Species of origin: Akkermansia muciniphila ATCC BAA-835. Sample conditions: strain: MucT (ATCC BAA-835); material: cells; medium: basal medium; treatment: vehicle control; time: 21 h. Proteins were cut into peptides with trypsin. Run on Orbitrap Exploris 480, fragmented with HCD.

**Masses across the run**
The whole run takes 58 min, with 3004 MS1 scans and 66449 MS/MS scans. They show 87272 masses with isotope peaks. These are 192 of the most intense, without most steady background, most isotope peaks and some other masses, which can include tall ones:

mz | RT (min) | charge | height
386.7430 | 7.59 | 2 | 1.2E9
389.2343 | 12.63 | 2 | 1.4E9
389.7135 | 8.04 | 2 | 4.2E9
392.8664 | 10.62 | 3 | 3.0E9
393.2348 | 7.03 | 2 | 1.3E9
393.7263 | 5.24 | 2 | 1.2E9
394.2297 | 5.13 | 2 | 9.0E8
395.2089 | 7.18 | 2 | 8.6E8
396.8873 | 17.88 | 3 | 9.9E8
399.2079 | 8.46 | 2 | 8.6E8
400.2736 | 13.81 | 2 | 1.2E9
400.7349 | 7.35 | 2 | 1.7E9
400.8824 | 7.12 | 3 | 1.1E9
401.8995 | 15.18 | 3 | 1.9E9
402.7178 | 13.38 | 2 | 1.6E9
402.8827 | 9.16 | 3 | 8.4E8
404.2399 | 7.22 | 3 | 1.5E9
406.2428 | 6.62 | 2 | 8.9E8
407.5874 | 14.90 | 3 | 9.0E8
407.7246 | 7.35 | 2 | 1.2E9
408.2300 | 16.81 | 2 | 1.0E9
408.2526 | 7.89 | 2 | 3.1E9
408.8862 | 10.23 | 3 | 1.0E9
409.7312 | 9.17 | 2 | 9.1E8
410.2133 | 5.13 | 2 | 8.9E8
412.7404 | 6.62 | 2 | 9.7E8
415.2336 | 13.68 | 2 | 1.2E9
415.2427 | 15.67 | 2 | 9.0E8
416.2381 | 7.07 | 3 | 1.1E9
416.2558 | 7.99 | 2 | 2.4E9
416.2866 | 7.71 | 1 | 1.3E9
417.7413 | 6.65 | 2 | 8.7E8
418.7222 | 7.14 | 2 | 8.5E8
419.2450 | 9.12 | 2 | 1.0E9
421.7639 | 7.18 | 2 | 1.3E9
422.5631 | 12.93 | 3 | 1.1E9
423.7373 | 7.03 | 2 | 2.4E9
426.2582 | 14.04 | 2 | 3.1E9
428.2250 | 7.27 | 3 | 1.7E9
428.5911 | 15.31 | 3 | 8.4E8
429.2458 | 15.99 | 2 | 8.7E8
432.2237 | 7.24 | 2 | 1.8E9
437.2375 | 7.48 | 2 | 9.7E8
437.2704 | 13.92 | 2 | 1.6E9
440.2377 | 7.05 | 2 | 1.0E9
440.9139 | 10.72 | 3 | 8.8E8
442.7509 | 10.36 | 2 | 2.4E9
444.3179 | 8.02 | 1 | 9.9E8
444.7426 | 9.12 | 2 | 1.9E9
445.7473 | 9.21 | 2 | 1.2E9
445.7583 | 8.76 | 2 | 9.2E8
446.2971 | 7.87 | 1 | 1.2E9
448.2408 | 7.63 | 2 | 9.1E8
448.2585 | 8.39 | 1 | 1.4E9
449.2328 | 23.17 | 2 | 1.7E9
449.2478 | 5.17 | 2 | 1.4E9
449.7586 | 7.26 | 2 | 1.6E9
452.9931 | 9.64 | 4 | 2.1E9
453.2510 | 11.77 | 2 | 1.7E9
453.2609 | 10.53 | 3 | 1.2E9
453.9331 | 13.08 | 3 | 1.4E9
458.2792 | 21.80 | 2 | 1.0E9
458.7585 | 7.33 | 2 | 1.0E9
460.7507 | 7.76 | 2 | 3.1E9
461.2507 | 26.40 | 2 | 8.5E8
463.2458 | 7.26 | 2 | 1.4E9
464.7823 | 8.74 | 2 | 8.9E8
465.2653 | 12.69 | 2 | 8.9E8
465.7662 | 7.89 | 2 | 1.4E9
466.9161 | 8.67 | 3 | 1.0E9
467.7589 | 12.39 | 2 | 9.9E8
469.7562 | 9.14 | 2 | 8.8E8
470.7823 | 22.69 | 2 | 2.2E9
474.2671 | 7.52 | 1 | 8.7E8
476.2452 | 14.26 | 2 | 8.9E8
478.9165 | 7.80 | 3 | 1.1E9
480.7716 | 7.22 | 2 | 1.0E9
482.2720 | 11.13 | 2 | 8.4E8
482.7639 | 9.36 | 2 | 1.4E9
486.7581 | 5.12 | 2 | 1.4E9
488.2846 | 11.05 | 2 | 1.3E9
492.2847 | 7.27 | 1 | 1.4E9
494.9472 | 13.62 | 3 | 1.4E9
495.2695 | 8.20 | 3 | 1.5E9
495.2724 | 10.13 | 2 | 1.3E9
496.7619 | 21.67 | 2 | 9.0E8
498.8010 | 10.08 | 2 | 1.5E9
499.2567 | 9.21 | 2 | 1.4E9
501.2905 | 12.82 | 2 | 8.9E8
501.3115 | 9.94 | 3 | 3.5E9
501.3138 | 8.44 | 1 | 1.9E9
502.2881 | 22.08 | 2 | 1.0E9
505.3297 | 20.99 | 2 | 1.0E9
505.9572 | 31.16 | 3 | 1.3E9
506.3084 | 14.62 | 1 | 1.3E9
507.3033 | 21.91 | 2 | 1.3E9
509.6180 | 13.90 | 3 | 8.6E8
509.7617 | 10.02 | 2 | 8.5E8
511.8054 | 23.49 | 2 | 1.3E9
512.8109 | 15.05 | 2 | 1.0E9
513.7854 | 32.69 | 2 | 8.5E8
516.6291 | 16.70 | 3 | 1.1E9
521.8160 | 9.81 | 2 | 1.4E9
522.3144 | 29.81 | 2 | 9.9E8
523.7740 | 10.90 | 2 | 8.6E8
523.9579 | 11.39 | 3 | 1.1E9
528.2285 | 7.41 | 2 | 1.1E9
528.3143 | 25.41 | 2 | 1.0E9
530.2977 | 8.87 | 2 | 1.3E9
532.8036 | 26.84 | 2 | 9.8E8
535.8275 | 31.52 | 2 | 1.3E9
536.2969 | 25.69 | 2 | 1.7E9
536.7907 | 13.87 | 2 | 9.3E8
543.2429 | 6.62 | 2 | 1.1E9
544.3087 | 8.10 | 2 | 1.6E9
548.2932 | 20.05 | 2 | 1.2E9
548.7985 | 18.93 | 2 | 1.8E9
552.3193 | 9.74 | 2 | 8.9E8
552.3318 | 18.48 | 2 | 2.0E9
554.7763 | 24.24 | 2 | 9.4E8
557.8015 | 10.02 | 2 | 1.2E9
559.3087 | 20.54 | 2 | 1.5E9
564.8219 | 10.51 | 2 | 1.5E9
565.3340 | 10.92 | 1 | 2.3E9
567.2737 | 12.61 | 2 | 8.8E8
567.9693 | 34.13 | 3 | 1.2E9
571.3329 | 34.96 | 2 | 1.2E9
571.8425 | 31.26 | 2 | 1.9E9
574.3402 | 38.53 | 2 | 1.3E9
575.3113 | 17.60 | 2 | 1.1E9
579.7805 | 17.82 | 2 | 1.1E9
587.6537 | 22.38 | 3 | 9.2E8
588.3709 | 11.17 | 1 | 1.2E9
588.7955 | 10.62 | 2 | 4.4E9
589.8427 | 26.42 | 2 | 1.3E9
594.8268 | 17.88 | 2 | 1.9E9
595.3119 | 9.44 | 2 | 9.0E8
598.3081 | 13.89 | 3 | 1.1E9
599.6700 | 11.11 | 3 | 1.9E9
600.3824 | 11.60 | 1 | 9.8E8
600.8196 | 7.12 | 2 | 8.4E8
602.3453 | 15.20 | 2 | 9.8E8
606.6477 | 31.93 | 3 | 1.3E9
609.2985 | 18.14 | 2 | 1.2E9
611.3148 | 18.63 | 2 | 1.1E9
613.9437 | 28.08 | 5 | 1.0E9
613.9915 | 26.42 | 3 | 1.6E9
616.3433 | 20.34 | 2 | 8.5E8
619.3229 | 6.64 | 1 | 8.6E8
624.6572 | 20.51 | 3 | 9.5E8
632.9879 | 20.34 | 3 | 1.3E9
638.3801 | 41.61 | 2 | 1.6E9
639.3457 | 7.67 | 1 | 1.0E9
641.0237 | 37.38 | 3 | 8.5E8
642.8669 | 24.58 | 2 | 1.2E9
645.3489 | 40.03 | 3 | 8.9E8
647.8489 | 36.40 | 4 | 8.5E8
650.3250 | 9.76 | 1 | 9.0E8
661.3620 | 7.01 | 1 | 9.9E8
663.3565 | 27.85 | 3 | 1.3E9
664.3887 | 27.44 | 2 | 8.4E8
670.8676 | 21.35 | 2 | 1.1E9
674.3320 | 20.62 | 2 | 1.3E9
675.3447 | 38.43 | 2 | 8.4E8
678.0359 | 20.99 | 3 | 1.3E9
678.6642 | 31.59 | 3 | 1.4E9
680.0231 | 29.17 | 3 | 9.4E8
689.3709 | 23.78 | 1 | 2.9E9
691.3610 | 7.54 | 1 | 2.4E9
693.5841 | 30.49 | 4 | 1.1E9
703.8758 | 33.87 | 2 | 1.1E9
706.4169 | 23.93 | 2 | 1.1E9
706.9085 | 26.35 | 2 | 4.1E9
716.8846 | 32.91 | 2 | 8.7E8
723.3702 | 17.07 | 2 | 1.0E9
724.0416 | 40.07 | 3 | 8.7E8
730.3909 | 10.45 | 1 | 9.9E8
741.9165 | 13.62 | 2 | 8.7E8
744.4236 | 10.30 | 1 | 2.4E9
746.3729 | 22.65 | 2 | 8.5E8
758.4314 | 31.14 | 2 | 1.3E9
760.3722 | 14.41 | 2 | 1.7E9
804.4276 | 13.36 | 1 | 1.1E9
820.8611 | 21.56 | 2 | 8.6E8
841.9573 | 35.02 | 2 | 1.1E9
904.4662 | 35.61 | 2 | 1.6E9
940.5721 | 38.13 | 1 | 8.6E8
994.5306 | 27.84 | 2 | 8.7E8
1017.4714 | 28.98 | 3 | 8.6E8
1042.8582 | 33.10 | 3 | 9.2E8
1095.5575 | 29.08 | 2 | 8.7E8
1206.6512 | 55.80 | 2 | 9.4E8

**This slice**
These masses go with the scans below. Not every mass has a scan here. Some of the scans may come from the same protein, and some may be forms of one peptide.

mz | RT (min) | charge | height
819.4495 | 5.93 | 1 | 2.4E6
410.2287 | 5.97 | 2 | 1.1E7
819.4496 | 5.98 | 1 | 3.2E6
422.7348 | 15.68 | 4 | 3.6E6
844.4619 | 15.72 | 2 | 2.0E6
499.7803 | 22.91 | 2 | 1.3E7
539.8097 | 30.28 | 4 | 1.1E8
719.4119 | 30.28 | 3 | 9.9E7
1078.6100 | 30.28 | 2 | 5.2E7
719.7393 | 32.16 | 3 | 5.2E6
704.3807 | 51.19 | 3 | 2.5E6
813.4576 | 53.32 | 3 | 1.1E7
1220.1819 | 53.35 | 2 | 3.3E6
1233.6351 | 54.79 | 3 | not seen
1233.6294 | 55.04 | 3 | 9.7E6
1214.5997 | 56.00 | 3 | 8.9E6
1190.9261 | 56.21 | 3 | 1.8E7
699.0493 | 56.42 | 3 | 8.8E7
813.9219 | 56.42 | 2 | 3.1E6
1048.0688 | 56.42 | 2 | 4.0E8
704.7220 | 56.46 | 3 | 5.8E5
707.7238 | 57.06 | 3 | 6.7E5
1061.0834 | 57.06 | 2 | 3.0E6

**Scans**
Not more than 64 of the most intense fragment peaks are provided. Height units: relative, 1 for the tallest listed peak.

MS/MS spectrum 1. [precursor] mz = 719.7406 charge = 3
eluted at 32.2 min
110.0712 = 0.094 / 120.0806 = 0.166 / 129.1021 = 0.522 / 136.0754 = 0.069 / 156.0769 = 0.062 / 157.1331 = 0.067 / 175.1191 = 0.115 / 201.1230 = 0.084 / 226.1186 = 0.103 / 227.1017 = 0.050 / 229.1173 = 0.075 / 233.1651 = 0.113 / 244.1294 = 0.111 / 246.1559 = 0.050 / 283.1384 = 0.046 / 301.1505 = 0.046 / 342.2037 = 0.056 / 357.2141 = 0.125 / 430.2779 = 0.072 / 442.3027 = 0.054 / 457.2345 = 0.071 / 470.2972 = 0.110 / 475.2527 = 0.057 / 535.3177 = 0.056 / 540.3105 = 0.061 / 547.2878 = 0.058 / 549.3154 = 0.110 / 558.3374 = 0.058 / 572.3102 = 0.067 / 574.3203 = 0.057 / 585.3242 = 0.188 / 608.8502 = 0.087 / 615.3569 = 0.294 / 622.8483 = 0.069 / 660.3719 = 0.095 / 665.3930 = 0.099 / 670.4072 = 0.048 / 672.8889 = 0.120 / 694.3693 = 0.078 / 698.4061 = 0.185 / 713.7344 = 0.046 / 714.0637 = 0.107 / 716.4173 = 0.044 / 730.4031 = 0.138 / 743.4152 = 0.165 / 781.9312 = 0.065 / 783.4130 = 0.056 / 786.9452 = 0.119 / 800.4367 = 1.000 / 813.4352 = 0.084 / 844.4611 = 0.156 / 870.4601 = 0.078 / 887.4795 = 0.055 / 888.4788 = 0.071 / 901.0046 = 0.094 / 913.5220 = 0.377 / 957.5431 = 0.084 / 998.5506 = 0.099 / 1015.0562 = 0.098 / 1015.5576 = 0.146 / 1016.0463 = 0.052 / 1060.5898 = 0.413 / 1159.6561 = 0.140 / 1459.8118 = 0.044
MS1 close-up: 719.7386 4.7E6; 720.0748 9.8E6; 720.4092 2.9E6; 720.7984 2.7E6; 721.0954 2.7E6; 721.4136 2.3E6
Ion assignments:
- 800.4367: y8
- 1060.5898: y10
- 913.5220: y9
- 615.3569: y6
- 585.3242: b5
- 698.4061: b6
- 120.0806: immonium F
- 743.4152: y7
- 844.4611: y16²⁺
- 1015.5576: y19²⁺ iso1
- 1159.6561: y11
- 730.4031: y14²⁺
- 357.2141: b3
- 672.8889: y13²⁺
- 786.9452: y15²⁺
- 175.1191: y1
- 244.1294: b2
- 470.2972: b4
- 549.3154: b10²⁺
- 714.0637: p-NH3³⁺
- 226.1186: b2-H2O
- 998.5506: b9
- 1015.0562: y19²⁺
- 901.0046: y17²⁺
- 813.4352: b7
- 957.5431: y18²⁺
- 201.1230: internal-DL-CO
- 870.4601: b8
- 229.1173: internal-DL
- 430.2779: y4
- 622.8483: b11²⁺
- 540.3105: b10-H2O²⁺
- 558.3374: y5
- 342.2037: internal-DLL
- 783.4130: y8-NH3
- 442.3027: a4
- 227.1017: b2-NH3
- 246.1559: y2
- 301.1505: internal-N[Deamidated]GK
- 713.7344: p-H2O³⁺
- 1459.8118: y14
Top hit: KDLLDIN[Deamidated]GKVFIGQGQAIAR, 0.99
From: Malate dehydrogenase (mdh, B2UKY5)

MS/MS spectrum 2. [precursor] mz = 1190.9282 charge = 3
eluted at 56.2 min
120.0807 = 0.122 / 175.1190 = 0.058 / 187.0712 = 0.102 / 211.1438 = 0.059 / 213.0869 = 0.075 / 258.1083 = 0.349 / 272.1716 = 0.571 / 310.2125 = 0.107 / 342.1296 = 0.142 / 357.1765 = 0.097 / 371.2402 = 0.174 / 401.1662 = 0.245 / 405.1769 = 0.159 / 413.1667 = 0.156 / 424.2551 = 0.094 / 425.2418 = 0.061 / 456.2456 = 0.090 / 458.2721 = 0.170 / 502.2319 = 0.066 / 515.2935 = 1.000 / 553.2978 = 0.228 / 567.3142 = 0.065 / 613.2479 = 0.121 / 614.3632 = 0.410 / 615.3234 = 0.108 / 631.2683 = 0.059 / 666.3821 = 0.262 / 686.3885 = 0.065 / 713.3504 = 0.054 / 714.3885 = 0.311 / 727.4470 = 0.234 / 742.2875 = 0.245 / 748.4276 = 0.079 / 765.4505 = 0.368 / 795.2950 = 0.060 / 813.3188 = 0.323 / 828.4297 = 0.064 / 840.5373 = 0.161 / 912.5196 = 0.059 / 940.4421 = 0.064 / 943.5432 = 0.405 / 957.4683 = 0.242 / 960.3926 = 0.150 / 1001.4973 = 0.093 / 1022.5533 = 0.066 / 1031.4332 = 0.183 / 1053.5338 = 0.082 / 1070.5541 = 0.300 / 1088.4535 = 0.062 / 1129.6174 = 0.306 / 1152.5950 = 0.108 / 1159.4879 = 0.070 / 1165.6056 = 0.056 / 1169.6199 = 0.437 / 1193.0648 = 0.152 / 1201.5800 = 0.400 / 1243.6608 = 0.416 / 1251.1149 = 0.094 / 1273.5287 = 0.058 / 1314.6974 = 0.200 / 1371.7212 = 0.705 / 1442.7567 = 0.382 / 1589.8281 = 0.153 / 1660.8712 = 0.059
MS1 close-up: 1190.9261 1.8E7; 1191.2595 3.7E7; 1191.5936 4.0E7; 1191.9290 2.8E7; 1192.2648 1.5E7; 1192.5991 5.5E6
Ion assignments:
- 515.2935: y5
- 1371.7212: y13
- 272.1716: y2
- 1169.6199: b11
- 1243.6608: y11
- 614.3632: y6
- 943.5432: y9
- 1201.5800: y23²⁺
- 1442.7567: y14
- 258.1083: b3
- 714.3885: b7
- 1129.6174: y10
- 1070.5541: b10
- 666.3821: internal-PLVNEI
- 401.1662: internal-PTSD
- 957.4683: b9
- 727.4470: y7
- 553.2978: internal-PLVNE
- 1314.6974: y12
- 371.2402: y3
- 458.2721: y4
- 840.5373: y8
- 405.1769: b4
- 413.1667: internal-PDEA
- 1589.8281: y15
- 1193.0648: y23-NH3²⁺
- 342.1296: internal-PDE
- 120.0807: immonium F
- 613.2479: internal-PTSDPD
- 1152.5950: b11-NH3
- 310.2125: internal-PLV
- 187.0712: b2
- 357.1765: internal-NEI
- 424.2551: internal-PLVN
- 1251.1149: y24²⁺
- 1001.4973: y19²⁺
- 456.2456: internal-LVNE
- 1053.5338: b10-NH3
- 213.0869: internal-DP
- 502.2319: b5
- 686.3885: a7
- 828.4297: b8
- 940.4421: b9-NH3
- 211.1438: internal-PL
- 631.2683: internal-PDEAFA
- 1660.8712: y16
- 175.1190: y1
Top hit: DAAFPLVNEIVPTSDPDEAFAGANWCLLVGSVPR, 0.99
From: Malate dehydrogenase (mdh, B2UKY5)

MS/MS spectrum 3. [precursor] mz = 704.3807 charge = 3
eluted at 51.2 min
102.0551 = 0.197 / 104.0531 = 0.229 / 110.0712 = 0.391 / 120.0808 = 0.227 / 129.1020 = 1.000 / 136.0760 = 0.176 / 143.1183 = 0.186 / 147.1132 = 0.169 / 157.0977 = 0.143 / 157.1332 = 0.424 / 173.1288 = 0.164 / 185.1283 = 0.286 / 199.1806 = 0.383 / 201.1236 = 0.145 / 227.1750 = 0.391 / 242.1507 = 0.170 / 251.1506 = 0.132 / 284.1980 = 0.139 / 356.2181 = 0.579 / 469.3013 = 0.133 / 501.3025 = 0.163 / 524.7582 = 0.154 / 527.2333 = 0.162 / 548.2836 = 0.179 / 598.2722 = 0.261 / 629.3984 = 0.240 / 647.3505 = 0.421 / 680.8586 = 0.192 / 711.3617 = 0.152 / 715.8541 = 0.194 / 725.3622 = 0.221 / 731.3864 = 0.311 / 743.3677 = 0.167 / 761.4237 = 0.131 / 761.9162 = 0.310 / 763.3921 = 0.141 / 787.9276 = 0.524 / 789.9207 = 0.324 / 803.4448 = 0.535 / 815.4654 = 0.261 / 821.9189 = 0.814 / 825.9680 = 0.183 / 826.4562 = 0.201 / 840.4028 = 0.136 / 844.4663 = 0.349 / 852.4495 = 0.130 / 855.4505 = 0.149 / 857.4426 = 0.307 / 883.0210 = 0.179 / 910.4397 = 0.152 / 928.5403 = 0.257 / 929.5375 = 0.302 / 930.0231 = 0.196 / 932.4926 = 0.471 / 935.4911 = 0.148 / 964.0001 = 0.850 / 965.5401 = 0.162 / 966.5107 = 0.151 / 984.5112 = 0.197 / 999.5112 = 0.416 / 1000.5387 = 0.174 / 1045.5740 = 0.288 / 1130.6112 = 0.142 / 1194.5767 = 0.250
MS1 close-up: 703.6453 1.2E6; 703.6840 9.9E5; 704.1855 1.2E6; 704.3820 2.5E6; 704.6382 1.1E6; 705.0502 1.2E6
Ion assignments:
- 821.9189: y15²⁺
- 356.2181: b3
- 803.4448: y7
- 932.4926: y8
- 647.3505: y5
- 999.5112: y18²⁺
- 227.1750: b2
- 199.1806: a2
- 789.9207: y15-CH4SO²⁺
- 1045.5740: y9
- 104.0531: immonium M
- 102.0551: immonium E
- 715.8541: y13-H2O²⁺
- 548.2836: y4
- 469.3013: b4
Top hit: LLEIPPAM[Oxidation]NALEGVVMELR, 0.99
From: Malate dehydrogenase (mdh, B2UKY5)
Probable co-eluting peptide: SALQNAASIAGLLLTTECVITDKPEKK [z=4] - y1 147.1132, y4 501.3025, y5 629.3984, b8 743.3677, b11 984.5112

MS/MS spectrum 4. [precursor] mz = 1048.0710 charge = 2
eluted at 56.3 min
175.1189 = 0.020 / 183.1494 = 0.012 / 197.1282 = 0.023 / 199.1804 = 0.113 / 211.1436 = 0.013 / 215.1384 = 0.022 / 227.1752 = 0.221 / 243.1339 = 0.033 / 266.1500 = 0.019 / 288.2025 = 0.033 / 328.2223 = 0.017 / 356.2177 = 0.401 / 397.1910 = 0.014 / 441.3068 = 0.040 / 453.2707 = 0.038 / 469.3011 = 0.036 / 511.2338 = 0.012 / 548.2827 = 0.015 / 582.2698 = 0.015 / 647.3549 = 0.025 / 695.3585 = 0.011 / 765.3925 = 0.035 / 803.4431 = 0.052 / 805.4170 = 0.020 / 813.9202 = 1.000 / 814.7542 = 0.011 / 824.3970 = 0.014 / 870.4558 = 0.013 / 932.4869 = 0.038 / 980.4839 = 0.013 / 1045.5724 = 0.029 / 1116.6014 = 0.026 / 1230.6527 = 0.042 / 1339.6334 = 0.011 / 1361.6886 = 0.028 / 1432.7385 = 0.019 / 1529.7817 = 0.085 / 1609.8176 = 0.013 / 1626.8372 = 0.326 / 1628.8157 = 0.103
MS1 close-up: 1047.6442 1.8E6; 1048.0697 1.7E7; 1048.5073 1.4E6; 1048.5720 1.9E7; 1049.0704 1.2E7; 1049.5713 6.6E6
Compared with scan 3, the neutral mass is about 15.99 Da lighter. Recurring here: that scan's b2, b3, b4, y4, y5, y7, y8 and y9. Moved by the same mass, divided by the ion's charge: scan 3's y15²⁺ to 813.9202.
Ion assignments:
- 813.9202: y15²⁺
- 356.2177: b3
- 1626.8372: y15
- 227.1752: b2
- 199.1804: a2
- 1529.7817: y14
- 803.4431: y7
- 1230.6527: y11
- 441.3068: a4
- 453.2707: internal-LEIP
- 932.4869: y8
- 469.3011: b4
- 765.3925: y14²⁺
- 243.1339: internal-LE
- 288.2025: y2
- 1045.5724: y9
- 1361.6886: y12
- 1116.6014: y10
- 647.3549: y5
- 215.1384: internal-LE-CO
- 175.1189: y1
- 1432.7385: y13
- 266.1500: internal-PPA
- 328.2223: a3
- 548.2827: y4
- 582.2698: internal-PPAMNA
- 397.1910: internal-PPAM
- 870.4558: y16²⁺
- 211.1436: internal-IP
- 1609.8176: y15-NH3
- 511.2338: internal-PPAMN
- 183.1494: internal-IP-CO
Top hit: LLEIPPAMNALEGVVMELR, 0.99
From: Malate dehydrogenase (mdh, B2UKY5)

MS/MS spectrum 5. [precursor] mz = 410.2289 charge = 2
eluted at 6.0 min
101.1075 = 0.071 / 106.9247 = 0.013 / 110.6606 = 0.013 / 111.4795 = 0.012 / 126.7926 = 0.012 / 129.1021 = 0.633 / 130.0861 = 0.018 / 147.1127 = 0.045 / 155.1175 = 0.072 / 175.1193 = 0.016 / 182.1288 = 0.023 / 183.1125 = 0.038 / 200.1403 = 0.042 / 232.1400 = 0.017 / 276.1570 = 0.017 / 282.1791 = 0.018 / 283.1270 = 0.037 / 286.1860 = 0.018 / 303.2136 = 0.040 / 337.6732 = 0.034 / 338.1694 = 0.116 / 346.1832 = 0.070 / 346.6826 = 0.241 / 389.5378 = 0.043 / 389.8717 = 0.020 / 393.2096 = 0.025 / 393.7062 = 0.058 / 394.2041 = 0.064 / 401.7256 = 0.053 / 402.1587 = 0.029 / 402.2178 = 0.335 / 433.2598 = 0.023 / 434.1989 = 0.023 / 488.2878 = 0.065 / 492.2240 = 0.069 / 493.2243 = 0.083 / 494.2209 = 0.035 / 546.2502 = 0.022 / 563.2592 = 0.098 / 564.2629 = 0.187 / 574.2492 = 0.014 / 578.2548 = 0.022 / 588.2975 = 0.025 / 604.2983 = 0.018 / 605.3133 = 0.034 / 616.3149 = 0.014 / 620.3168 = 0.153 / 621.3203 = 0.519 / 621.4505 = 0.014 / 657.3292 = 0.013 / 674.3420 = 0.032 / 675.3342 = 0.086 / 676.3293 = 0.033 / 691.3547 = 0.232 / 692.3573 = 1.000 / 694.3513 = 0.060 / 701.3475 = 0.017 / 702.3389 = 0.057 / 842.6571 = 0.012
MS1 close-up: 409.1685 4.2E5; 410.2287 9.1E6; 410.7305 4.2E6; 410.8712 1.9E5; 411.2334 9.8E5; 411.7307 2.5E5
Ion assignments:
- 129.1021: y1-H2O
- 691.3547: y6
- 620.3168: y5
- 101.1075: a1
- 346.1832: y6²⁺
- 147.1127: y1
- 200.1403: b2
- 303.2136: y2
- 183.1125: b2-NH3
- 182.1288: b2-H2O
- 130.0861: y1-NH3
- 286.1860: y2-NH3
Top hit: KAGMERK, 0.95
From: Malate dehydrogenase (mdh, B2UKY5)

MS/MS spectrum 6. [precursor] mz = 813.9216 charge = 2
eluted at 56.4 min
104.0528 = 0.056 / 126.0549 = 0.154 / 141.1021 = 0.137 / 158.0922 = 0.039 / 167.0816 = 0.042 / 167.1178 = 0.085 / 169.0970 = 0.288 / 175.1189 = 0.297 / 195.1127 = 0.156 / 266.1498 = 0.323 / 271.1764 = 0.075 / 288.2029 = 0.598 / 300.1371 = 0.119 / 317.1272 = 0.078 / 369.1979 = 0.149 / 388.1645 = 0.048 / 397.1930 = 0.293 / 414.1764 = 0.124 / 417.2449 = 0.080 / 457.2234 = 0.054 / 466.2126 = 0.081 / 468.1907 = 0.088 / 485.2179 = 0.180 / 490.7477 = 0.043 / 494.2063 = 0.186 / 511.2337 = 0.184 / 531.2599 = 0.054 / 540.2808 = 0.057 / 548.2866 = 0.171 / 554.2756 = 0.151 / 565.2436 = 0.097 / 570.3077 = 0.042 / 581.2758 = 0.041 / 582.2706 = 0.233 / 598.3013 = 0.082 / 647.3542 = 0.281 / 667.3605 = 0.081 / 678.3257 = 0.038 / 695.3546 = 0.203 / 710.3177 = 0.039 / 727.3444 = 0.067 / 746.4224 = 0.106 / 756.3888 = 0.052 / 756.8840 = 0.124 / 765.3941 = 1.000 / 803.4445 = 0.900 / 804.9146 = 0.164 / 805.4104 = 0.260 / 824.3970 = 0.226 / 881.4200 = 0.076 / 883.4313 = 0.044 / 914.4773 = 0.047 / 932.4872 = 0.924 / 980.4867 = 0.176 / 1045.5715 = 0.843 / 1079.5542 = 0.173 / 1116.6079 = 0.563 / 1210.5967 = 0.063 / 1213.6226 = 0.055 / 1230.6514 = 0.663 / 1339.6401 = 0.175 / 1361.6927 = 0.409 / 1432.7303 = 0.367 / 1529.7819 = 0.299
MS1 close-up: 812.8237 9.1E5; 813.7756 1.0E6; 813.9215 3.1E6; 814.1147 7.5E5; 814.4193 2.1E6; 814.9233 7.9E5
Compared with scan 4, this peptide measures about 468.30 Da lighter. The two peak together, so the shorter may have broken off the longer in the ion source. Shared peaks include that scan's y8, y9, y10, y11, y12, y13, y14 and y14²⁺.
Ion assignments:
- 765.3941: y14²⁺
- 932.4872: y8
- 803.4445: y7
- 1045.5715: y9
- 1230.6514: y11
- 288.2029: y2
- 1116.6079: y10
- 1361.6927: y12
- 1432.7303: y13
- 266.1498: b3
- 1529.7819: y14
- 175.1189: y1
- 397.1930: b4
- 169.0970: internal-PA
- 647.3542: y5
- 805.4104: p-NH3²⁺
- 582.2706: b6
- 824.3970: b8
- 695.3546: b7
- 494.2063: b5-NH3
- 511.2337: b5
- 485.2179: internal-PAMNA
- 980.4867: b10
- 1339.6401: b13
- 1079.5542: b11
- 548.2866: y4
- 804.9146: p-H2O²⁺
- 195.1127: b2
- 554.2756: a6
- 369.1979: a4
- 141.1021: internal-PA-CO
- 756.8840: y14-NH3²⁺
- 300.1371: internal-PAM
- 746.4224: y6
- 565.2436: b6-NH3
- 167.1178: a2
- 598.3013: internal-PAMNAL
- 667.3605: a7
- 417.2449: y3
- 317.1272: internal-AMN
- 881.4200: b9
- 271.1764: y2-NH3
- 1210.5967: b12
- 104.0528: immonium M
- 1213.6226: y11-NH3
- 531.2599: y4-NH3
- 756.3888: y14-H2O²⁺
- 388.1645: internal-AMNA
- 914.4773: y8-H2O
- 158.0922: y1-NH3
- 678.3257: b7-NH3
Top hit: PPAMNALEGVVMELR, 0.99
From: Malate dehydrogenase (mdh, B2UKY5)

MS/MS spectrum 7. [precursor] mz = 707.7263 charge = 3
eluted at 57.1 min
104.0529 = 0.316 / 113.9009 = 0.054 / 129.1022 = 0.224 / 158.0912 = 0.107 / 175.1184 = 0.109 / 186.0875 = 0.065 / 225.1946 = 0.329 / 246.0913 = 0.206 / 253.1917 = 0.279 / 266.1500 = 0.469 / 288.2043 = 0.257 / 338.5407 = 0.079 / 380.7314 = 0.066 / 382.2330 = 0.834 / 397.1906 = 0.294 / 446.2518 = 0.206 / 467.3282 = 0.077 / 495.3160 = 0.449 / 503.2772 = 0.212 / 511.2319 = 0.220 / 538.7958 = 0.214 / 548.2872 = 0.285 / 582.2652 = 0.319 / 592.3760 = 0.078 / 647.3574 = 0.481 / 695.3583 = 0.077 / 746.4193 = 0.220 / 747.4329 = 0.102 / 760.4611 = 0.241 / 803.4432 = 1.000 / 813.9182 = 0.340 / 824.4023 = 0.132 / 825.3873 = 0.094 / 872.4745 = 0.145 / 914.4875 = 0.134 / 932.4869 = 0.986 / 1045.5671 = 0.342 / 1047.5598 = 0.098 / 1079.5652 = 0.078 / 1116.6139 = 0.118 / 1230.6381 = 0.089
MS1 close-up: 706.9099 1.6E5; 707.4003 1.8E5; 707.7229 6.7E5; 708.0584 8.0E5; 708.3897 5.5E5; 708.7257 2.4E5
Relative to scan 4, this peptide measures about 26.03 Da heavier. Recurring here: scan 4's y4, y5, y7, y8, y9, y10, y11 and y15²⁺.
Ion assignments:
- 803.4432: y7
- 932.4869: y8
- 382.2330: b3
- 647.3574: y5
- 266.1500: internal-PPA
- 495.3160: b4
- 1045.5671: y9
- 813.9182: y15²⁺
- 225.1946: a2
- 104.0529: immonium M
- 397.1906: internal-PPAM
- 548.2872: y4
- 253.1917: b2
- 288.2043: y2
- 760.4611: b7
- 511.2319: internal-PPAMN
- 746.4193: y6
- 246.0913: internal-MN
- 914.4875: y8-H2O
- 1116.6139: y10
- 175.1184: y1
- 158.0912: y1-NH3
- 1230.6381: y11
- 592.3760: b5
- 186.0875: internal-NA
Top hit: [Delta:H(2)C(2)]-LLEIPPAMNALEGVVMELR, 0.85
From: Malate dehydrogenase (mdh, B2UKY5)

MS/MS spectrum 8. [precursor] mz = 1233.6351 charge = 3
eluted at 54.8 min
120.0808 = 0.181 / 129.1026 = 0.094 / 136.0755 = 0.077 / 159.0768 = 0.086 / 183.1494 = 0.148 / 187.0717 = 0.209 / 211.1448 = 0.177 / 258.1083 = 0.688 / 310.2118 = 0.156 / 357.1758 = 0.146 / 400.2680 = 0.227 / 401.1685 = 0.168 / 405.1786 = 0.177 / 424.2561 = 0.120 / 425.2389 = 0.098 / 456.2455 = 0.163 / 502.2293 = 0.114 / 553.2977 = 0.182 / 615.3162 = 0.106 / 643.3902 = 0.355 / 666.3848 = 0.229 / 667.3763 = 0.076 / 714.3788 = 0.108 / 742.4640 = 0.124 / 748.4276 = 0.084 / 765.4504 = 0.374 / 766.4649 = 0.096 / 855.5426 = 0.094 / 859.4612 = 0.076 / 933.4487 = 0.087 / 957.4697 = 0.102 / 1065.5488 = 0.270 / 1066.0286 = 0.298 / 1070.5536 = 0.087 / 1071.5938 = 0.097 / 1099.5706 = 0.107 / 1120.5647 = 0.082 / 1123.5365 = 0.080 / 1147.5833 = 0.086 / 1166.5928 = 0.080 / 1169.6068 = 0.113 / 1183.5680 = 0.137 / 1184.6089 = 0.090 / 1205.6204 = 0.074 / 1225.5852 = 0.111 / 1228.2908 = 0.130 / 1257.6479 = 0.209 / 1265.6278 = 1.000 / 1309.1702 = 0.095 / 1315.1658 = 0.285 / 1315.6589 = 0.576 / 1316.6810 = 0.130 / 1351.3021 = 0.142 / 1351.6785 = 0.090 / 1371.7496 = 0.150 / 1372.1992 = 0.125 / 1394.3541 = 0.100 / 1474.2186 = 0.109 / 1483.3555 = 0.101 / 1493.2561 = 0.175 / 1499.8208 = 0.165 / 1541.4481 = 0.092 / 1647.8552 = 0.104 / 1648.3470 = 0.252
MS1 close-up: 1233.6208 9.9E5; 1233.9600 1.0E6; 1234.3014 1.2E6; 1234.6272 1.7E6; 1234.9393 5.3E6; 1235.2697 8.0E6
Against scan 2, this peptide measures about 128.12 Da heavier. Shared peaks include scan 2's b2, b3, b4, b5, b7, b9, b10 and b11. Shifted by that mass, divided by the ion's charge: that scan's y13 to 1499.8208 (y14 here), y19²⁺ to 1065.5488 (y20²⁺ here), y23²⁺ to 1265.6278 (y24²⁺ here), y24²⁺ to 1315.1658 (y25²⁺ here).
Ion assignments:
- 1265.6278: y24²⁺
- 258.1083: b3
- 1315.6589: y25²⁺ iso1
- 643.3902: y6
- 1315.1658: y25²⁺
- 1065.5488: y20²⁺
- 1648.3470: y31²⁺ iso1
- 666.3848: internal-PLVNEI
- 400.2680: y3
- 187.0717: b2
- 553.2977: internal-PLVNE
- 120.0808: immonium F
- 405.1786: b4
- 211.1448: internal-PL
- 1493.2561: y28²⁺
- 401.1685: internal-PTSD
- 1499.8208: y14
- 456.2455: internal-LVNE
- 310.2118: internal-PLV
- 1371.7496: y12
- 183.1494: internal-PL-CO
- 357.1758: internal-NEI
- 742.4640: y7
- 424.2561: internal-PLVN
- 502.2293: b5
- 1169.6068: b11
- 714.3788: b7
- 615.3162: b6
- 1647.8552: y31²⁺
- 957.4697: b9
- 129.1026: y1-H2O
- 855.5426: y8
- 1070.5536: b10
- 159.0768: a2
- 1166.5928: y22²⁺
- 859.4612: y16²⁺
Top hit: DAAFPLVNEIVPTSDPDEAFAGANWCLLVGSVPRK, 0.90
From: Malate dehydrogenase (mdh, B2UKY5)

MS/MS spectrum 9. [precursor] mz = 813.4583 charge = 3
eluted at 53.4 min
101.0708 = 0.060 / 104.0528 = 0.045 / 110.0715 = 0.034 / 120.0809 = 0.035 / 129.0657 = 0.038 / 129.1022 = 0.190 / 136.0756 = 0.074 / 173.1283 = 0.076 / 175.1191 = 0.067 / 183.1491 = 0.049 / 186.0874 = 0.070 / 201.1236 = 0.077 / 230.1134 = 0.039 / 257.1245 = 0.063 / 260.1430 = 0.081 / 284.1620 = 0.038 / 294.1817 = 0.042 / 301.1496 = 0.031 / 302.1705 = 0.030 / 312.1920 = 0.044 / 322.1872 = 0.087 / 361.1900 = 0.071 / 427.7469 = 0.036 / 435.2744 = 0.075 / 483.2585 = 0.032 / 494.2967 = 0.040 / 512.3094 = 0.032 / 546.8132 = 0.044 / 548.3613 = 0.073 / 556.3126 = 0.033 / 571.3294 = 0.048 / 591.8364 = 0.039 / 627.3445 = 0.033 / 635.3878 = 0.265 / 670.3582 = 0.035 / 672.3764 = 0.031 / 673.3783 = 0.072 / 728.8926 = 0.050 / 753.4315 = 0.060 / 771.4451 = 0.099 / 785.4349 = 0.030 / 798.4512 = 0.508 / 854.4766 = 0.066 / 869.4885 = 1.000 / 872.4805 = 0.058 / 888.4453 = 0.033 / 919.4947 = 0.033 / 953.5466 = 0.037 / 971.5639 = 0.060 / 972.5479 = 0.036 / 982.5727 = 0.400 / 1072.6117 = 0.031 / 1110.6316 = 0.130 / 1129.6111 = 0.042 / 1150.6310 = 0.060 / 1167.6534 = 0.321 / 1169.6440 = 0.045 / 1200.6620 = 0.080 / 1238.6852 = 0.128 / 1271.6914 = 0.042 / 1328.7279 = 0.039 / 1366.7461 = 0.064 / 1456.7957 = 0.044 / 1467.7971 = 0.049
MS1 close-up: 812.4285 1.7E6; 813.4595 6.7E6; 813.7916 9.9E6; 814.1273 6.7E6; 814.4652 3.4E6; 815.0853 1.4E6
Ion assignments:
- 869.4885: y7
- 798.4512: y6
- 982.5727: y8
- 1167.6534: y10
- 635.3878: y5
- 1110.6316: y9
- 1238.6852: y11
- 771.4451: b7
- 322.1872: y2
- 260.1430: b2
- 1200.6620: b12
- 201.1236: internal-TV
- 173.1283: internal-TV-CO
- 435.2744: y3
- 136.0756: immonium Y
- 548.3613: y4
- 361.1900: b3
- 186.0874: internal-GQ
- 175.1191: y1
- 854.4766: b8-H2O
- 1366.7461: y13
- 257.1245: internal-AGQ
- 1150.6310: y10-NH3
- 971.5639: b9
- 101.0708: immonium Q
- 753.4315: b7-H2O
- 872.4805: b8
- 728.8926: b15²⁺
- 1467.7971: y14
- 571.3294: b5
- 104.0528: immonium M
- 1456.7957: b15
- 312.1920: internal-TPI
- 546.8132: y9-H2O²⁺
- 294.1817: internal-TPI-H2O
- 1271.6914: b13
- 591.8364: b12-H2O²⁺
- 1328.7279: b14
- 230.1134: internal-TGA
- 284.1620: internal-TVT-H2O
- 129.0657: internal-GA
- 953.5466: b9-H2O
- 427.7469: b8-H2O²⁺
- 120.0809: immonium F
- 556.3126: b11-H2O²⁺
- 627.3445: b13-H2O²⁺
- 512.3094: internal-PITVT
- 672.3764: b6
- 1072.6117: b10
- 301.1496: internal-TGAA
- 785.4349: b16²⁺
- 302.1705: internal-TVT
Top hit: MKTPITVTVTGAAGQIAYSLLFR, 0.98
From: Malate dehydrogenase (mdh, B2UKY5)

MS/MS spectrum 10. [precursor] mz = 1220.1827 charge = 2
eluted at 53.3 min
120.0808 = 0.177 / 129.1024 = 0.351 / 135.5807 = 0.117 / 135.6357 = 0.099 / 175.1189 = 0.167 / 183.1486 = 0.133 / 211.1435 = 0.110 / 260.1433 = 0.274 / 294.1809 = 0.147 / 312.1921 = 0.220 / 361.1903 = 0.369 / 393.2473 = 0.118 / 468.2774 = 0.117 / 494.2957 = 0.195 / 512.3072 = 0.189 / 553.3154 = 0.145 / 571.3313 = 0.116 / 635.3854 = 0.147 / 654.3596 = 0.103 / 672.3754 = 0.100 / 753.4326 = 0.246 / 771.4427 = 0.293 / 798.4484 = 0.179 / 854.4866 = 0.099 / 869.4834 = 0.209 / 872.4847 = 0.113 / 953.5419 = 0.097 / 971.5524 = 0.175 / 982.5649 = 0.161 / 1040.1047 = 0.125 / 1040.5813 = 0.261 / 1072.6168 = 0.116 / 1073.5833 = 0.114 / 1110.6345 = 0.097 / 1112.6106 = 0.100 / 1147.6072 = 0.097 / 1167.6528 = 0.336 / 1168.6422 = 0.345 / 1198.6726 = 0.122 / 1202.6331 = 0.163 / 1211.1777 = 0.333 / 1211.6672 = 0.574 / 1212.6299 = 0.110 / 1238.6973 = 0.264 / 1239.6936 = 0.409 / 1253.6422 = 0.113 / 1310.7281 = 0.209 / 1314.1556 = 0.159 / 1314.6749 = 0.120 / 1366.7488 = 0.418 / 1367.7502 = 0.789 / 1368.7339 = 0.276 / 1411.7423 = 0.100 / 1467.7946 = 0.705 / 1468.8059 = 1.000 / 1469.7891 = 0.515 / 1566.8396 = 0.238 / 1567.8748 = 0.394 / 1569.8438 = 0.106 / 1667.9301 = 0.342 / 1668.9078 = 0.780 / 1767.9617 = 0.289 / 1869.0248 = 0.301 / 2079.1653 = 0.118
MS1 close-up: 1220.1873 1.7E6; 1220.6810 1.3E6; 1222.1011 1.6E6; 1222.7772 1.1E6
Ion assignments:
- 1468.8059: y14 iso1
- 1367.7502: y13 iso1
- 1467.7946: y14
- 1366.7488: y13
- 1239.6936: y11 iso1
- 361.1903: b3
- 1667.9301: y16
- 1167.6528: y10
- 1211.1777: p-NH3²⁺
- 771.4427: b7
- 260.1433: b2
- 1238.6973: y11
- 753.4326: b7-H2O
- 1566.8396: y15
- 312.1921: internal-TPI
- 1310.7281: b14-H2O
- 869.4834: y7
- 512.3072: internal-PITVT
- 798.4484: y6
- 120.0808: immonium F
- 971.5524: b9
- 175.1189: y1
- 982.5649: y8
- 635.3854: y5
- 294.1809: internal-TPI-H2O
- 553.3154: b5-H2O
- 183.1486: internal-PI-CO
- 1072.6168: b10
- 571.3313: b5
- 872.4847: b8
- 211.1435: internal-PI
- 1569.8438: b16
- 654.3596: b6-H2O
- 1112.6106: b11-NH3
- 672.3754: b6
- 854.4866: b8-H2O
- 1110.6345: y9
- 953.5419: b9-H2O
Top hit: MKTPITVTVTGAAGQIAYSLLFR isolated at M+1, 0.99
From: Malate dehydrogenase (mdh, B2UKY5)

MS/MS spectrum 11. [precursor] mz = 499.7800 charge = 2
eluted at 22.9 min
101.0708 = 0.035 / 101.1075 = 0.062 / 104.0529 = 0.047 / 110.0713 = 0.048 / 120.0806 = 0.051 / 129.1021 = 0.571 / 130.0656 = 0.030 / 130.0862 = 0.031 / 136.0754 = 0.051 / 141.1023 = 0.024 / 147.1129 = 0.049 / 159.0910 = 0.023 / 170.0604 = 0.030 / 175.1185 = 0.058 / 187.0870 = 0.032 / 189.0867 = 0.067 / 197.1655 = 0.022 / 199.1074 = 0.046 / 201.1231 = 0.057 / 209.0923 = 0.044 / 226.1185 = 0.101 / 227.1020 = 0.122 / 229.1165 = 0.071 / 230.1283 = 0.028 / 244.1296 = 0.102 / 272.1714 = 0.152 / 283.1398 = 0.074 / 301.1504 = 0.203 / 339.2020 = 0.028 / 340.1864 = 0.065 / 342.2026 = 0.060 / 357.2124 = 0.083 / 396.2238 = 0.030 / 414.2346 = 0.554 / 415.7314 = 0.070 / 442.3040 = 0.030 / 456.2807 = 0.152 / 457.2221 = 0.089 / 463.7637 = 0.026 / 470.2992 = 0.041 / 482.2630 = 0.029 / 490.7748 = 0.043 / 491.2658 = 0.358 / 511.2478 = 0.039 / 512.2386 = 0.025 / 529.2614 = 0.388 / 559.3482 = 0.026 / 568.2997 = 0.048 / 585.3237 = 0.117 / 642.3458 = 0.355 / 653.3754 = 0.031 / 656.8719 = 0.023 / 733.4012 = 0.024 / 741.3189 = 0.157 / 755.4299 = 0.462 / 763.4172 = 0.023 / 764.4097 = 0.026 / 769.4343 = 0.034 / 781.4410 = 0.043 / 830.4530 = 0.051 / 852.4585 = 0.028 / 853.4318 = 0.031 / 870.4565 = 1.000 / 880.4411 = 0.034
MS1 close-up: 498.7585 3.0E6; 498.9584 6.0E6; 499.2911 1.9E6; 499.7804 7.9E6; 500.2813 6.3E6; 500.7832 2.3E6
Against scan 1, this peptide measures about 1158.65 Da lighter. Recurring here: that scan's b2, b3, b4 and b5. Shifted by that mass: that scan's y14 to 301.1504 (y3 here).
Ion assignments:
- 870.4565: y8
- 129.1021: y1-H2O
- 414.2346: y4
- 755.4299: y7
- 529.2614: y5
- 491.2658: p-NH3²⁺
- 642.3458: y6
- 301.1504: y3
- 227.1020: b2-NH3
- 585.3237: b5
- 244.1296: b2
- 226.1185: b2-H2O
- 357.2124: b3
- 283.1398: y3-H2O
- 229.1165: internal-DL
- 340.1864: b3-NH3
- 101.1075: a1
- 342.2026: internal-DLL
- 201.1231: internal-DL-CO
- 147.1129: y1
- 568.2997: b5-NH3
- 199.1074: y4-NH3²⁺
- 490.7748: p-H2O²⁺
- 470.2992: b4
- 511.2478: y5-H2O
- 130.0862: y1-NH3
- 853.4318: y8-NH3
- 396.2238: y4-H2O
- 442.3040: a4
- 339.2020: b3-H2O
- 512.2386: y5-NH3
Top hit: KDLLDIN[Ammonia-loss]GK, 0.75
From: Malate dehydrogenase (mdh, B2UKY5), if the peptide is right

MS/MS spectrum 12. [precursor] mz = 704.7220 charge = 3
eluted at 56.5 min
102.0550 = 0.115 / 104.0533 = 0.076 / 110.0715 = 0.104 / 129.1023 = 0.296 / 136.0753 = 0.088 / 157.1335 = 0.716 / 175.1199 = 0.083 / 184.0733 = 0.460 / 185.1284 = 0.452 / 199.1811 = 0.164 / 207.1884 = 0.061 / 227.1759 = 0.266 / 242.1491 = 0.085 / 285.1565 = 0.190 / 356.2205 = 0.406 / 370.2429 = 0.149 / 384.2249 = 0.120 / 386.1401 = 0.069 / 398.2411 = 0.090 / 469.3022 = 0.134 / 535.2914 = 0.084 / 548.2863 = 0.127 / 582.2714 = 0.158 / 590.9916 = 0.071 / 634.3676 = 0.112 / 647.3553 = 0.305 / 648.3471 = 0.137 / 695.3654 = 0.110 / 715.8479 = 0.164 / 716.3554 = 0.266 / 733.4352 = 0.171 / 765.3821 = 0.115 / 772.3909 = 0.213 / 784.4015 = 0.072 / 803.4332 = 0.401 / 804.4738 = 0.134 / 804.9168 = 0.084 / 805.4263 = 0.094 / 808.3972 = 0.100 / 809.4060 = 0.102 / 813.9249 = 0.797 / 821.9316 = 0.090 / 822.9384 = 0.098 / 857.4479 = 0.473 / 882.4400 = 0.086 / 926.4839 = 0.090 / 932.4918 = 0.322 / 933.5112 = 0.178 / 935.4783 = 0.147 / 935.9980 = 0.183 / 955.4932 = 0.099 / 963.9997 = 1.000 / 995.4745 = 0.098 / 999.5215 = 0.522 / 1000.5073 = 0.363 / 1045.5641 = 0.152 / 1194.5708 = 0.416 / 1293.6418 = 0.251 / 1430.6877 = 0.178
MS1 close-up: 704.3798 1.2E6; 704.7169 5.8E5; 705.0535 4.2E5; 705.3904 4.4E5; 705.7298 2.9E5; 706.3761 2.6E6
Ion assignments:
- 999.5215: y18²⁺
- 356.2205: b3
- 803.4332: y7
- 932.4918: y8
- 647.3553: y5
- 716.3554: y13-NH3²⁺
- 227.1759: b2
- 1430.6877: y13-H2O
- 715.8479: y13-H2O²⁺
- 199.1811: a2
- 1045.5641: y9
- 469.3022: b4
- 548.2863: y4
- 102.0550: immonium E
- 821.9316: y15²⁺
- 175.1199: y1
- 104.0533: immonium M
Top hit: LLEIPPAM[Oxidation]NALEGVVMELR isolated at M+1, 0.85
From: Malate dehydrogenase (mdh, B2UKY5)

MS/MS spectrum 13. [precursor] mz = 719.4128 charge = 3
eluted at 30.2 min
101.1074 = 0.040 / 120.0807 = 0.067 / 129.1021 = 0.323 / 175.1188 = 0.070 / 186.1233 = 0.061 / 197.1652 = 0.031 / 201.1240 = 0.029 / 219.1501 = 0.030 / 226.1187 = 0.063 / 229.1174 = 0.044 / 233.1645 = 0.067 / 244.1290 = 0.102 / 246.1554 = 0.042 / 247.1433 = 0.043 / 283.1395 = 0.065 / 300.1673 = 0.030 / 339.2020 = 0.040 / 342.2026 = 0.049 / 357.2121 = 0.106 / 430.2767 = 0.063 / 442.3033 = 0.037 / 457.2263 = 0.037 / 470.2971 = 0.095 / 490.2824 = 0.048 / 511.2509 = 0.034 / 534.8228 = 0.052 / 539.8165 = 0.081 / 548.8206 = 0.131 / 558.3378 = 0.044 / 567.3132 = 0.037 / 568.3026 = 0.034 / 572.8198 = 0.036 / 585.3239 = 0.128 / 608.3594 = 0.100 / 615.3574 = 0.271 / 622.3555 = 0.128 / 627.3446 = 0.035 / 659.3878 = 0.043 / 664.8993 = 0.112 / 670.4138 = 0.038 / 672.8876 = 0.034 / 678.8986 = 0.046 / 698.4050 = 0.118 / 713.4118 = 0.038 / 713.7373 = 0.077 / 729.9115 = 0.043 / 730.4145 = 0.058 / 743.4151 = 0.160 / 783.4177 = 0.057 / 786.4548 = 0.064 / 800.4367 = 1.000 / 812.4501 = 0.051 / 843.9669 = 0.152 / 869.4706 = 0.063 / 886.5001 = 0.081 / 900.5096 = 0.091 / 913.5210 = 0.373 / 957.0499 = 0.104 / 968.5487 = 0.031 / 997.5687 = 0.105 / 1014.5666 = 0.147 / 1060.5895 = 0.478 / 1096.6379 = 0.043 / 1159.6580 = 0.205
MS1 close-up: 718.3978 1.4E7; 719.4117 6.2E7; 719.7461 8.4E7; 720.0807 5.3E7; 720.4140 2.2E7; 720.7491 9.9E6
Against scan 1, the neutral mass is about 0.98 Da lighter. Shared peaks include that scan's y5, y6, y7, y8, y9, y10, y11 and y13²⁺. Moved by the same mass, divided by the ion's charge: scan 1's b7 to 812.4501, b8 to 869.4706, b9 to 997.5687, b10²⁺ to 548.8206, b11²⁺ to 622.3555.
Ion assignments:
- 800.4367: y8
- 1060.5895: y10
- 913.5210: y9
- 615.3574: y6
- 1159.6580: y11
- 743.4151: y7
- 843.9669: y16²⁺
- 1014.5666: y19²⁺
- 548.8206: b10²⁺
- 622.3555: b11²⁺
- 585.3239: b5
- 698.4050: b6
- 357.2121: b3
- 997.5687: b9
- 957.0499: y18²⁺
- 244.1290: b2
- 470.2971: b4
- 900.5096: y17²⁺
- 539.8165: b10-H2O²⁺
- 713.7373: p-NH3³⁺
- 175.1188: y1
- 120.0807: immonium F
- 786.4548: y15²⁺
- 869.4706: b8
- 430.2767: y4
- 226.1187: b2-H2O
- 186.1233: internal-GK
- 730.4145: y14²⁺ iso1
- 783.4177: y8-NH3
- 812.4501: b7
- 342.2026: internal-DLL
- 490.2824: b9-H2O²⁺
- 678.8986: b12²⁺
- 229.1174: internal-DL
- 558.3378: y5
- 247.1433: internal-VF
- 729.9115: y14²⁺
- 1096.6379: b10
- 246.1554: y2
- 339.2020: b3-H2O
- 101.1074: a1
- 713.4118: p-H2O³⁺
- 670.4138: a6
- 567.3132: b5-H2O
- 442.3033: a4
- 457.2263: internal-DLLD
- 672.8876: y13²⁺
- 568.3026: b5-NH3
- 300.1673: internal-NGK
- 219.1501: internal-VF-CO
- 201.1240: internal-DL-CO
Top hit: KDLLDINGKVFIGQGQAIAR, 0.99
From: Malate dehydrogenase (mdh, B2UKY5)

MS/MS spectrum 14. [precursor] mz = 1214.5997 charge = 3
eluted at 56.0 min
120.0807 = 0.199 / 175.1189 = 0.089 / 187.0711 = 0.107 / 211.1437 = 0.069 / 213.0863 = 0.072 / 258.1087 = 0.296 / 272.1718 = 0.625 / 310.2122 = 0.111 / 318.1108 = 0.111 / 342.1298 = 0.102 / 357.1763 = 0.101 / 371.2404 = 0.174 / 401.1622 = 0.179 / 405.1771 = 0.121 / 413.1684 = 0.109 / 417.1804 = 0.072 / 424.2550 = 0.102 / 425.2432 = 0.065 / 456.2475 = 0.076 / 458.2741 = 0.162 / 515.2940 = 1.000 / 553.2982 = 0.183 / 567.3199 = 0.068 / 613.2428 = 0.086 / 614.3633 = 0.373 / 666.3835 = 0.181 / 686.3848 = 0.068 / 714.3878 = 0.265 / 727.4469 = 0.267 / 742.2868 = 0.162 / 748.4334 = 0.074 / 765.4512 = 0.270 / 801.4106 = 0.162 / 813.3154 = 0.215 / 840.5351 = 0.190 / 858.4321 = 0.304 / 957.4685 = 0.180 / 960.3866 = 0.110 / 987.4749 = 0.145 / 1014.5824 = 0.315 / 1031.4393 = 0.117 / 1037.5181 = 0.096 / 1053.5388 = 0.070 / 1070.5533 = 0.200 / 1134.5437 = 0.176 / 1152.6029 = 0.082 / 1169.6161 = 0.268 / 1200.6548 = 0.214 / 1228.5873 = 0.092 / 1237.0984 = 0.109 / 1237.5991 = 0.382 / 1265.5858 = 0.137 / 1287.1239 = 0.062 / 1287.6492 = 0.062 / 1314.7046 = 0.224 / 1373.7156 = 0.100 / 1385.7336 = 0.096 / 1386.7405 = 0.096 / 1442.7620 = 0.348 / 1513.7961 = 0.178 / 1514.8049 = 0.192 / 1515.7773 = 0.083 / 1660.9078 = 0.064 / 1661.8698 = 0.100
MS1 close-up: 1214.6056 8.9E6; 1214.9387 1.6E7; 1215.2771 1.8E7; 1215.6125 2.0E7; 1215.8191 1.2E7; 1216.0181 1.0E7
Relative to scan 2, this peptide measures about 71.01 Da heavier. The peaks in common include scan 2's y1, y2, y3, y4, y5, y6, y7 and y8. Moved by the same mass, divided by the ion's charge: scan 2's y10 to 1200.6548, y12 to 1385.7336, y13 to 1442.7620, y14 to 1513.7961, y23²⁺ to 1237.0984.
Ion assignments:
- 515.2940: y5
- 272.1718: y2
- 614.3633: y6
- 1442.7620: y13
- 1014.5824: y9
- 258.1087: b3
- 1169.6161: b11
- 727.4469: y7
- 714.3878: b7
- 1314.7046: y11
- 1200.6548: y10
- 1070.5533: b10
- 120.0807: immonium F
- 1514.8049: y14 iso1
- 840.5351: y8
- 553.2982: internal-PLVNE
- 666.3835: internal-PLVNEI
- 957.4685: b9
- 1513.7961: y14
- 371.2404: y3
- 458.2741: y4
- 405.1771: b4
- 310.2122: internal-PLV
- 1237.0984: y23²⁺
- 413.1684: internal-PDEA
- 187.0711: b2
- 424.2550: internal-PLVN
- 342.1298: internal-PDE
- 357.1763: internal-NEI
- 1386.7405: y12 iso1
- 1385.7336: y12
- 1228.5873: y23-NH3²⁺
- 175.1189: y1
- 613.2428: internal-PTSDPD
- 1152.6029: b11-NH3
- 456.2475: internal-LVNE
- 213.0863: internal-DP
- 211.1437: internal-PL
- 686.3848: a7
Top hit: DAAFPLVNEIVPTSDPDEAFAGANWC[Propionamide]LLVGSVPR, 0.90
From: Malate dehydrogenase (mdh, B2UKY5)

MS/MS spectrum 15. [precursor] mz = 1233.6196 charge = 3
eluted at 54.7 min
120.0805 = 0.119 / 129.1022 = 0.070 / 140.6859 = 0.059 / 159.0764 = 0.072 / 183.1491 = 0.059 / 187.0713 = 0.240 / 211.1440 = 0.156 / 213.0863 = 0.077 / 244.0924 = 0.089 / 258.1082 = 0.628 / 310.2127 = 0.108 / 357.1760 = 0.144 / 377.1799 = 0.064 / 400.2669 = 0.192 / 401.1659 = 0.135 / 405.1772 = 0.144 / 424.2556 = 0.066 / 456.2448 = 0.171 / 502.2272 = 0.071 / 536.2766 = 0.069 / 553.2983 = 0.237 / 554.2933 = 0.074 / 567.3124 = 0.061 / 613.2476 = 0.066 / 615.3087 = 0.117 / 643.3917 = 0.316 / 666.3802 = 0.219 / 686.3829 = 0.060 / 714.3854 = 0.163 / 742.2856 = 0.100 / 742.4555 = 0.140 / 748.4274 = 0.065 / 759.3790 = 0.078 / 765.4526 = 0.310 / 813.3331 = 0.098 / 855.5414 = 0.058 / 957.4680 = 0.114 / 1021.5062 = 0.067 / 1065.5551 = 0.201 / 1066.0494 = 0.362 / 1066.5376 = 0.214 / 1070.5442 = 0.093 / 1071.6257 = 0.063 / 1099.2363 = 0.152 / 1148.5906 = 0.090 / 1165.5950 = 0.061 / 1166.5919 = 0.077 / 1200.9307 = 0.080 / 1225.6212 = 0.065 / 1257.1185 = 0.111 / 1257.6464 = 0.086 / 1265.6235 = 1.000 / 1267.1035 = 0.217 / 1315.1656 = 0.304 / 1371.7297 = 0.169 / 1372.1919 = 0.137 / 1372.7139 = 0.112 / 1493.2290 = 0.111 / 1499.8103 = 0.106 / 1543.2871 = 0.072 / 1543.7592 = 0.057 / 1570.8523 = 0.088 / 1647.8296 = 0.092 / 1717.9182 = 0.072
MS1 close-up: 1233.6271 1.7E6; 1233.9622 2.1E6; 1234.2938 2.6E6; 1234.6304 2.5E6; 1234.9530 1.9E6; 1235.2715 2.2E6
Same precursor as scan 8 and at about the same time. The peaks in common include scan 8's y12, y14, y20²⁺, y22²⁺, y24²⁺, y25²⁺, y28²⁺ and y31²⁺.
Ion assignments:
- 1265.6235: y24²⁺
- 258.1082: b3
- 1066.0494: y20²⁺ iso1
- 643.3917: y6
- 1315.1656: y25²⁺
- 187.0713: b2
- 553.2983: internal-PLVNE
- 666.3802: internal-PLVNEI
- 1065.5551: y20²⁺
- 400.2669: y3
- 456.2448: internal-LVNE
- 1371.7297: y12
- 714.3854: b7
- 211.1440: internal-PL
- 405.1772: b4
- 357.1760: internal-NEI
- 742.4555: y7
- 401.1659: internal-PTSD
- 120.0805: immonium F
- 615.3087: b6
- 957.4680: b9
- 1257.1185: y24-NH3²⁺
- 1493.2290: y28²⁺
- 310.2127: internal-PLV
- 1499.8103: y14
- 1070.5442: b10
- 1647.8296: y31²⁺
- 244.0924: internal-NE
- 1570.8523: y15
- 1166.5919: y22²⁺
- 213.0863: internal-DP
- 1717.9182: y16
- 159.0764: a2
- 502.2272: b5
- 129.1022: y1-H2O
- 613.2476: internal-PTSDPD
- 424.2556: internal-PLVN
- 377.1799: a4
- 1071.6257: y10
- 686.3829: y12²⁺
- 183.1491: internal-PL-CO
- 855.5414: y8
Top hit: DAAFPLVNEIVPTSDPDEAFAGANWCLLVGSVPRK, 0.99
From: Malate dehydrogenase (mdh, B2UKY5)

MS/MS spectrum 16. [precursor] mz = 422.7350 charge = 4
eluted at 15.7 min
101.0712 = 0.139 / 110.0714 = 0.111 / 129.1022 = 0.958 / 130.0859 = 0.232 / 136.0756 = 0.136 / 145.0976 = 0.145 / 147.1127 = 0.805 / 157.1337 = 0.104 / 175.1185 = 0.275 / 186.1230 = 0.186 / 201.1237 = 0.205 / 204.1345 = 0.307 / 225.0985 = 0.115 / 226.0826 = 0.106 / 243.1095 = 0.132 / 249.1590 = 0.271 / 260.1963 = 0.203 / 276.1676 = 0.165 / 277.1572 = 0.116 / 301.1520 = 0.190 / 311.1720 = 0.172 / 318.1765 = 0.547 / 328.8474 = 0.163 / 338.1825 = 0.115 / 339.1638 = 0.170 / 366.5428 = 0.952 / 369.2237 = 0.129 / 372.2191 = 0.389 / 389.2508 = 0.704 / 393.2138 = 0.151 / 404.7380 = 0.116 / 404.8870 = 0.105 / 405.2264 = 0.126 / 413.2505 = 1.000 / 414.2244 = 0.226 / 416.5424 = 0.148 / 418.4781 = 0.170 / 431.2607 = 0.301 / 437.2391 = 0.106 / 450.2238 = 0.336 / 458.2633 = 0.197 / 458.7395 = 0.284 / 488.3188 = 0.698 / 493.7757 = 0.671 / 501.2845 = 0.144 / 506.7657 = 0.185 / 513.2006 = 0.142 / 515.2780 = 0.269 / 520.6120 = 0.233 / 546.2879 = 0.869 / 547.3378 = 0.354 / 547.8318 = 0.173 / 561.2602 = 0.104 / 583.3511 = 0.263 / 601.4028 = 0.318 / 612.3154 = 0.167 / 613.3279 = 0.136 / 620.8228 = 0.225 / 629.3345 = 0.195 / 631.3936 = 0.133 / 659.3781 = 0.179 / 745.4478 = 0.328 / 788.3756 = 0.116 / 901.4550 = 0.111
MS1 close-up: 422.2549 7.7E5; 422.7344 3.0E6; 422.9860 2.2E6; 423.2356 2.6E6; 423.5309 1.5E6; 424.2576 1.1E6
Ion assignments:
- 413.2505: y4-H2O
- 129.1022: y1-H2O
- 546.2879: y5
- 147.1127: y1
- 318.1765: y3
- 450.2238: b8-NH3²⁺
- 204.1345: y2
- 431.2607: y4
- 458.7395: b8²⁺
- 515.2780: b9²⁺
- 520.6120: y14³⁺
- 130.0859: y1-NH3
- 620.8228: b11-NH3²⁺
- 629.3345: b11²⁺
- 301.1520: y3-NH3
- 186.1230: y2-H2O
- 506.7657: b9-NH3²⁺
- 659.3781: y6
- 418.4781: p-NH3⁴⁺
Top hit: KAGMERKDLLDINGK, 0.99
From: Malate dehydrogenase (mdh, B2UKY5)

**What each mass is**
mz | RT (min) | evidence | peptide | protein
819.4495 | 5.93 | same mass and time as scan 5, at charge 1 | KAGMERK | mdh
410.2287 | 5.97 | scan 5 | KAGMERK | mdh
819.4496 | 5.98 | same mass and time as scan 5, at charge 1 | KAGMERK | mdh
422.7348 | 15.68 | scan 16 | KAGMERKDLLDINGK | mdh
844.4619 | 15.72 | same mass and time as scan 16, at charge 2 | KAGMERKDLLDINGK | mdh
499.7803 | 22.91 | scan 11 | KDLLDIN[Ammonia-loss]GK (uncertain) | mdh, if the peptide is right
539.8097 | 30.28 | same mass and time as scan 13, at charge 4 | KDLLDINGKVFIGQGQAIAR | mdh
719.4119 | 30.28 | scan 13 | KDLLDINGKVFIGQGQAIAR | mdh
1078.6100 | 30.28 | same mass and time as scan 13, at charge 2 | KDLLDINGKVFIGQGQAIAR | mdh
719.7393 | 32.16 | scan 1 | KDLLDIN[Deamidated]GKVFIGQGQAIAR | mdh
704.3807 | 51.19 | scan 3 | LLEIPPAM[Oxidation]NALEGVVMELR | mdh
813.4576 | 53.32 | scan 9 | MKTPITVTVTGAAGQIAYSLLFR | mdh
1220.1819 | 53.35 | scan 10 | MKTPITVTVTGAAGQIAYSLLFR isolated at M+1 | mdh
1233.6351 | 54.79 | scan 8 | DAAFPLVNEIVPTSDPDEAFAGANWCLLVGSVPRK | mdh
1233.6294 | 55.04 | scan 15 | DAAFPLVNEIVPTSDPDEAFAGANWCLLVGSVPRK | mdh
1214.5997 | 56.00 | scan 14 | DAAFPLVNEIVPTSDPDEAFAGANWC[Propionamide]LLVGSVPR | mdh
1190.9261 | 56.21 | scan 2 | DAAFPLVNEIVPTSDPDEAFAGANWCLLVGSVPR | mdh
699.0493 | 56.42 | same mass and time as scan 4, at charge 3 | LLEIPPAMNALEGVVMELR | mdh
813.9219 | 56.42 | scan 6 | PPAMNALEGVVMELR | mdh
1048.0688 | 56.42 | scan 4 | LLEIPPAMNALEGVVMELR | mdh
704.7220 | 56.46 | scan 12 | LLEIPPAM[Oxidation]NALEGVVMELR isolated at M+1 | mdh
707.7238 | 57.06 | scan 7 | [Delta:H(2)C(2)]-LLEIPPAMNALEGVVMELR | mdh
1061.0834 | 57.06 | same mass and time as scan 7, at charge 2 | [Delta:H(2)C(2)]-LLEIPPAMNALEGVVMELR | mdh

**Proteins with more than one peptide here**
- Scans 1, 2, 3, 4, 5, 6, 7, 8, 9, 10, 12, 13, 14, 15 and 16: 8 peptides of Malate dehydrogenase (mdh, B2UKY5). These scans cover residues 1-23 and 40-118 of its 329 residues. Scan 11 may belong here too.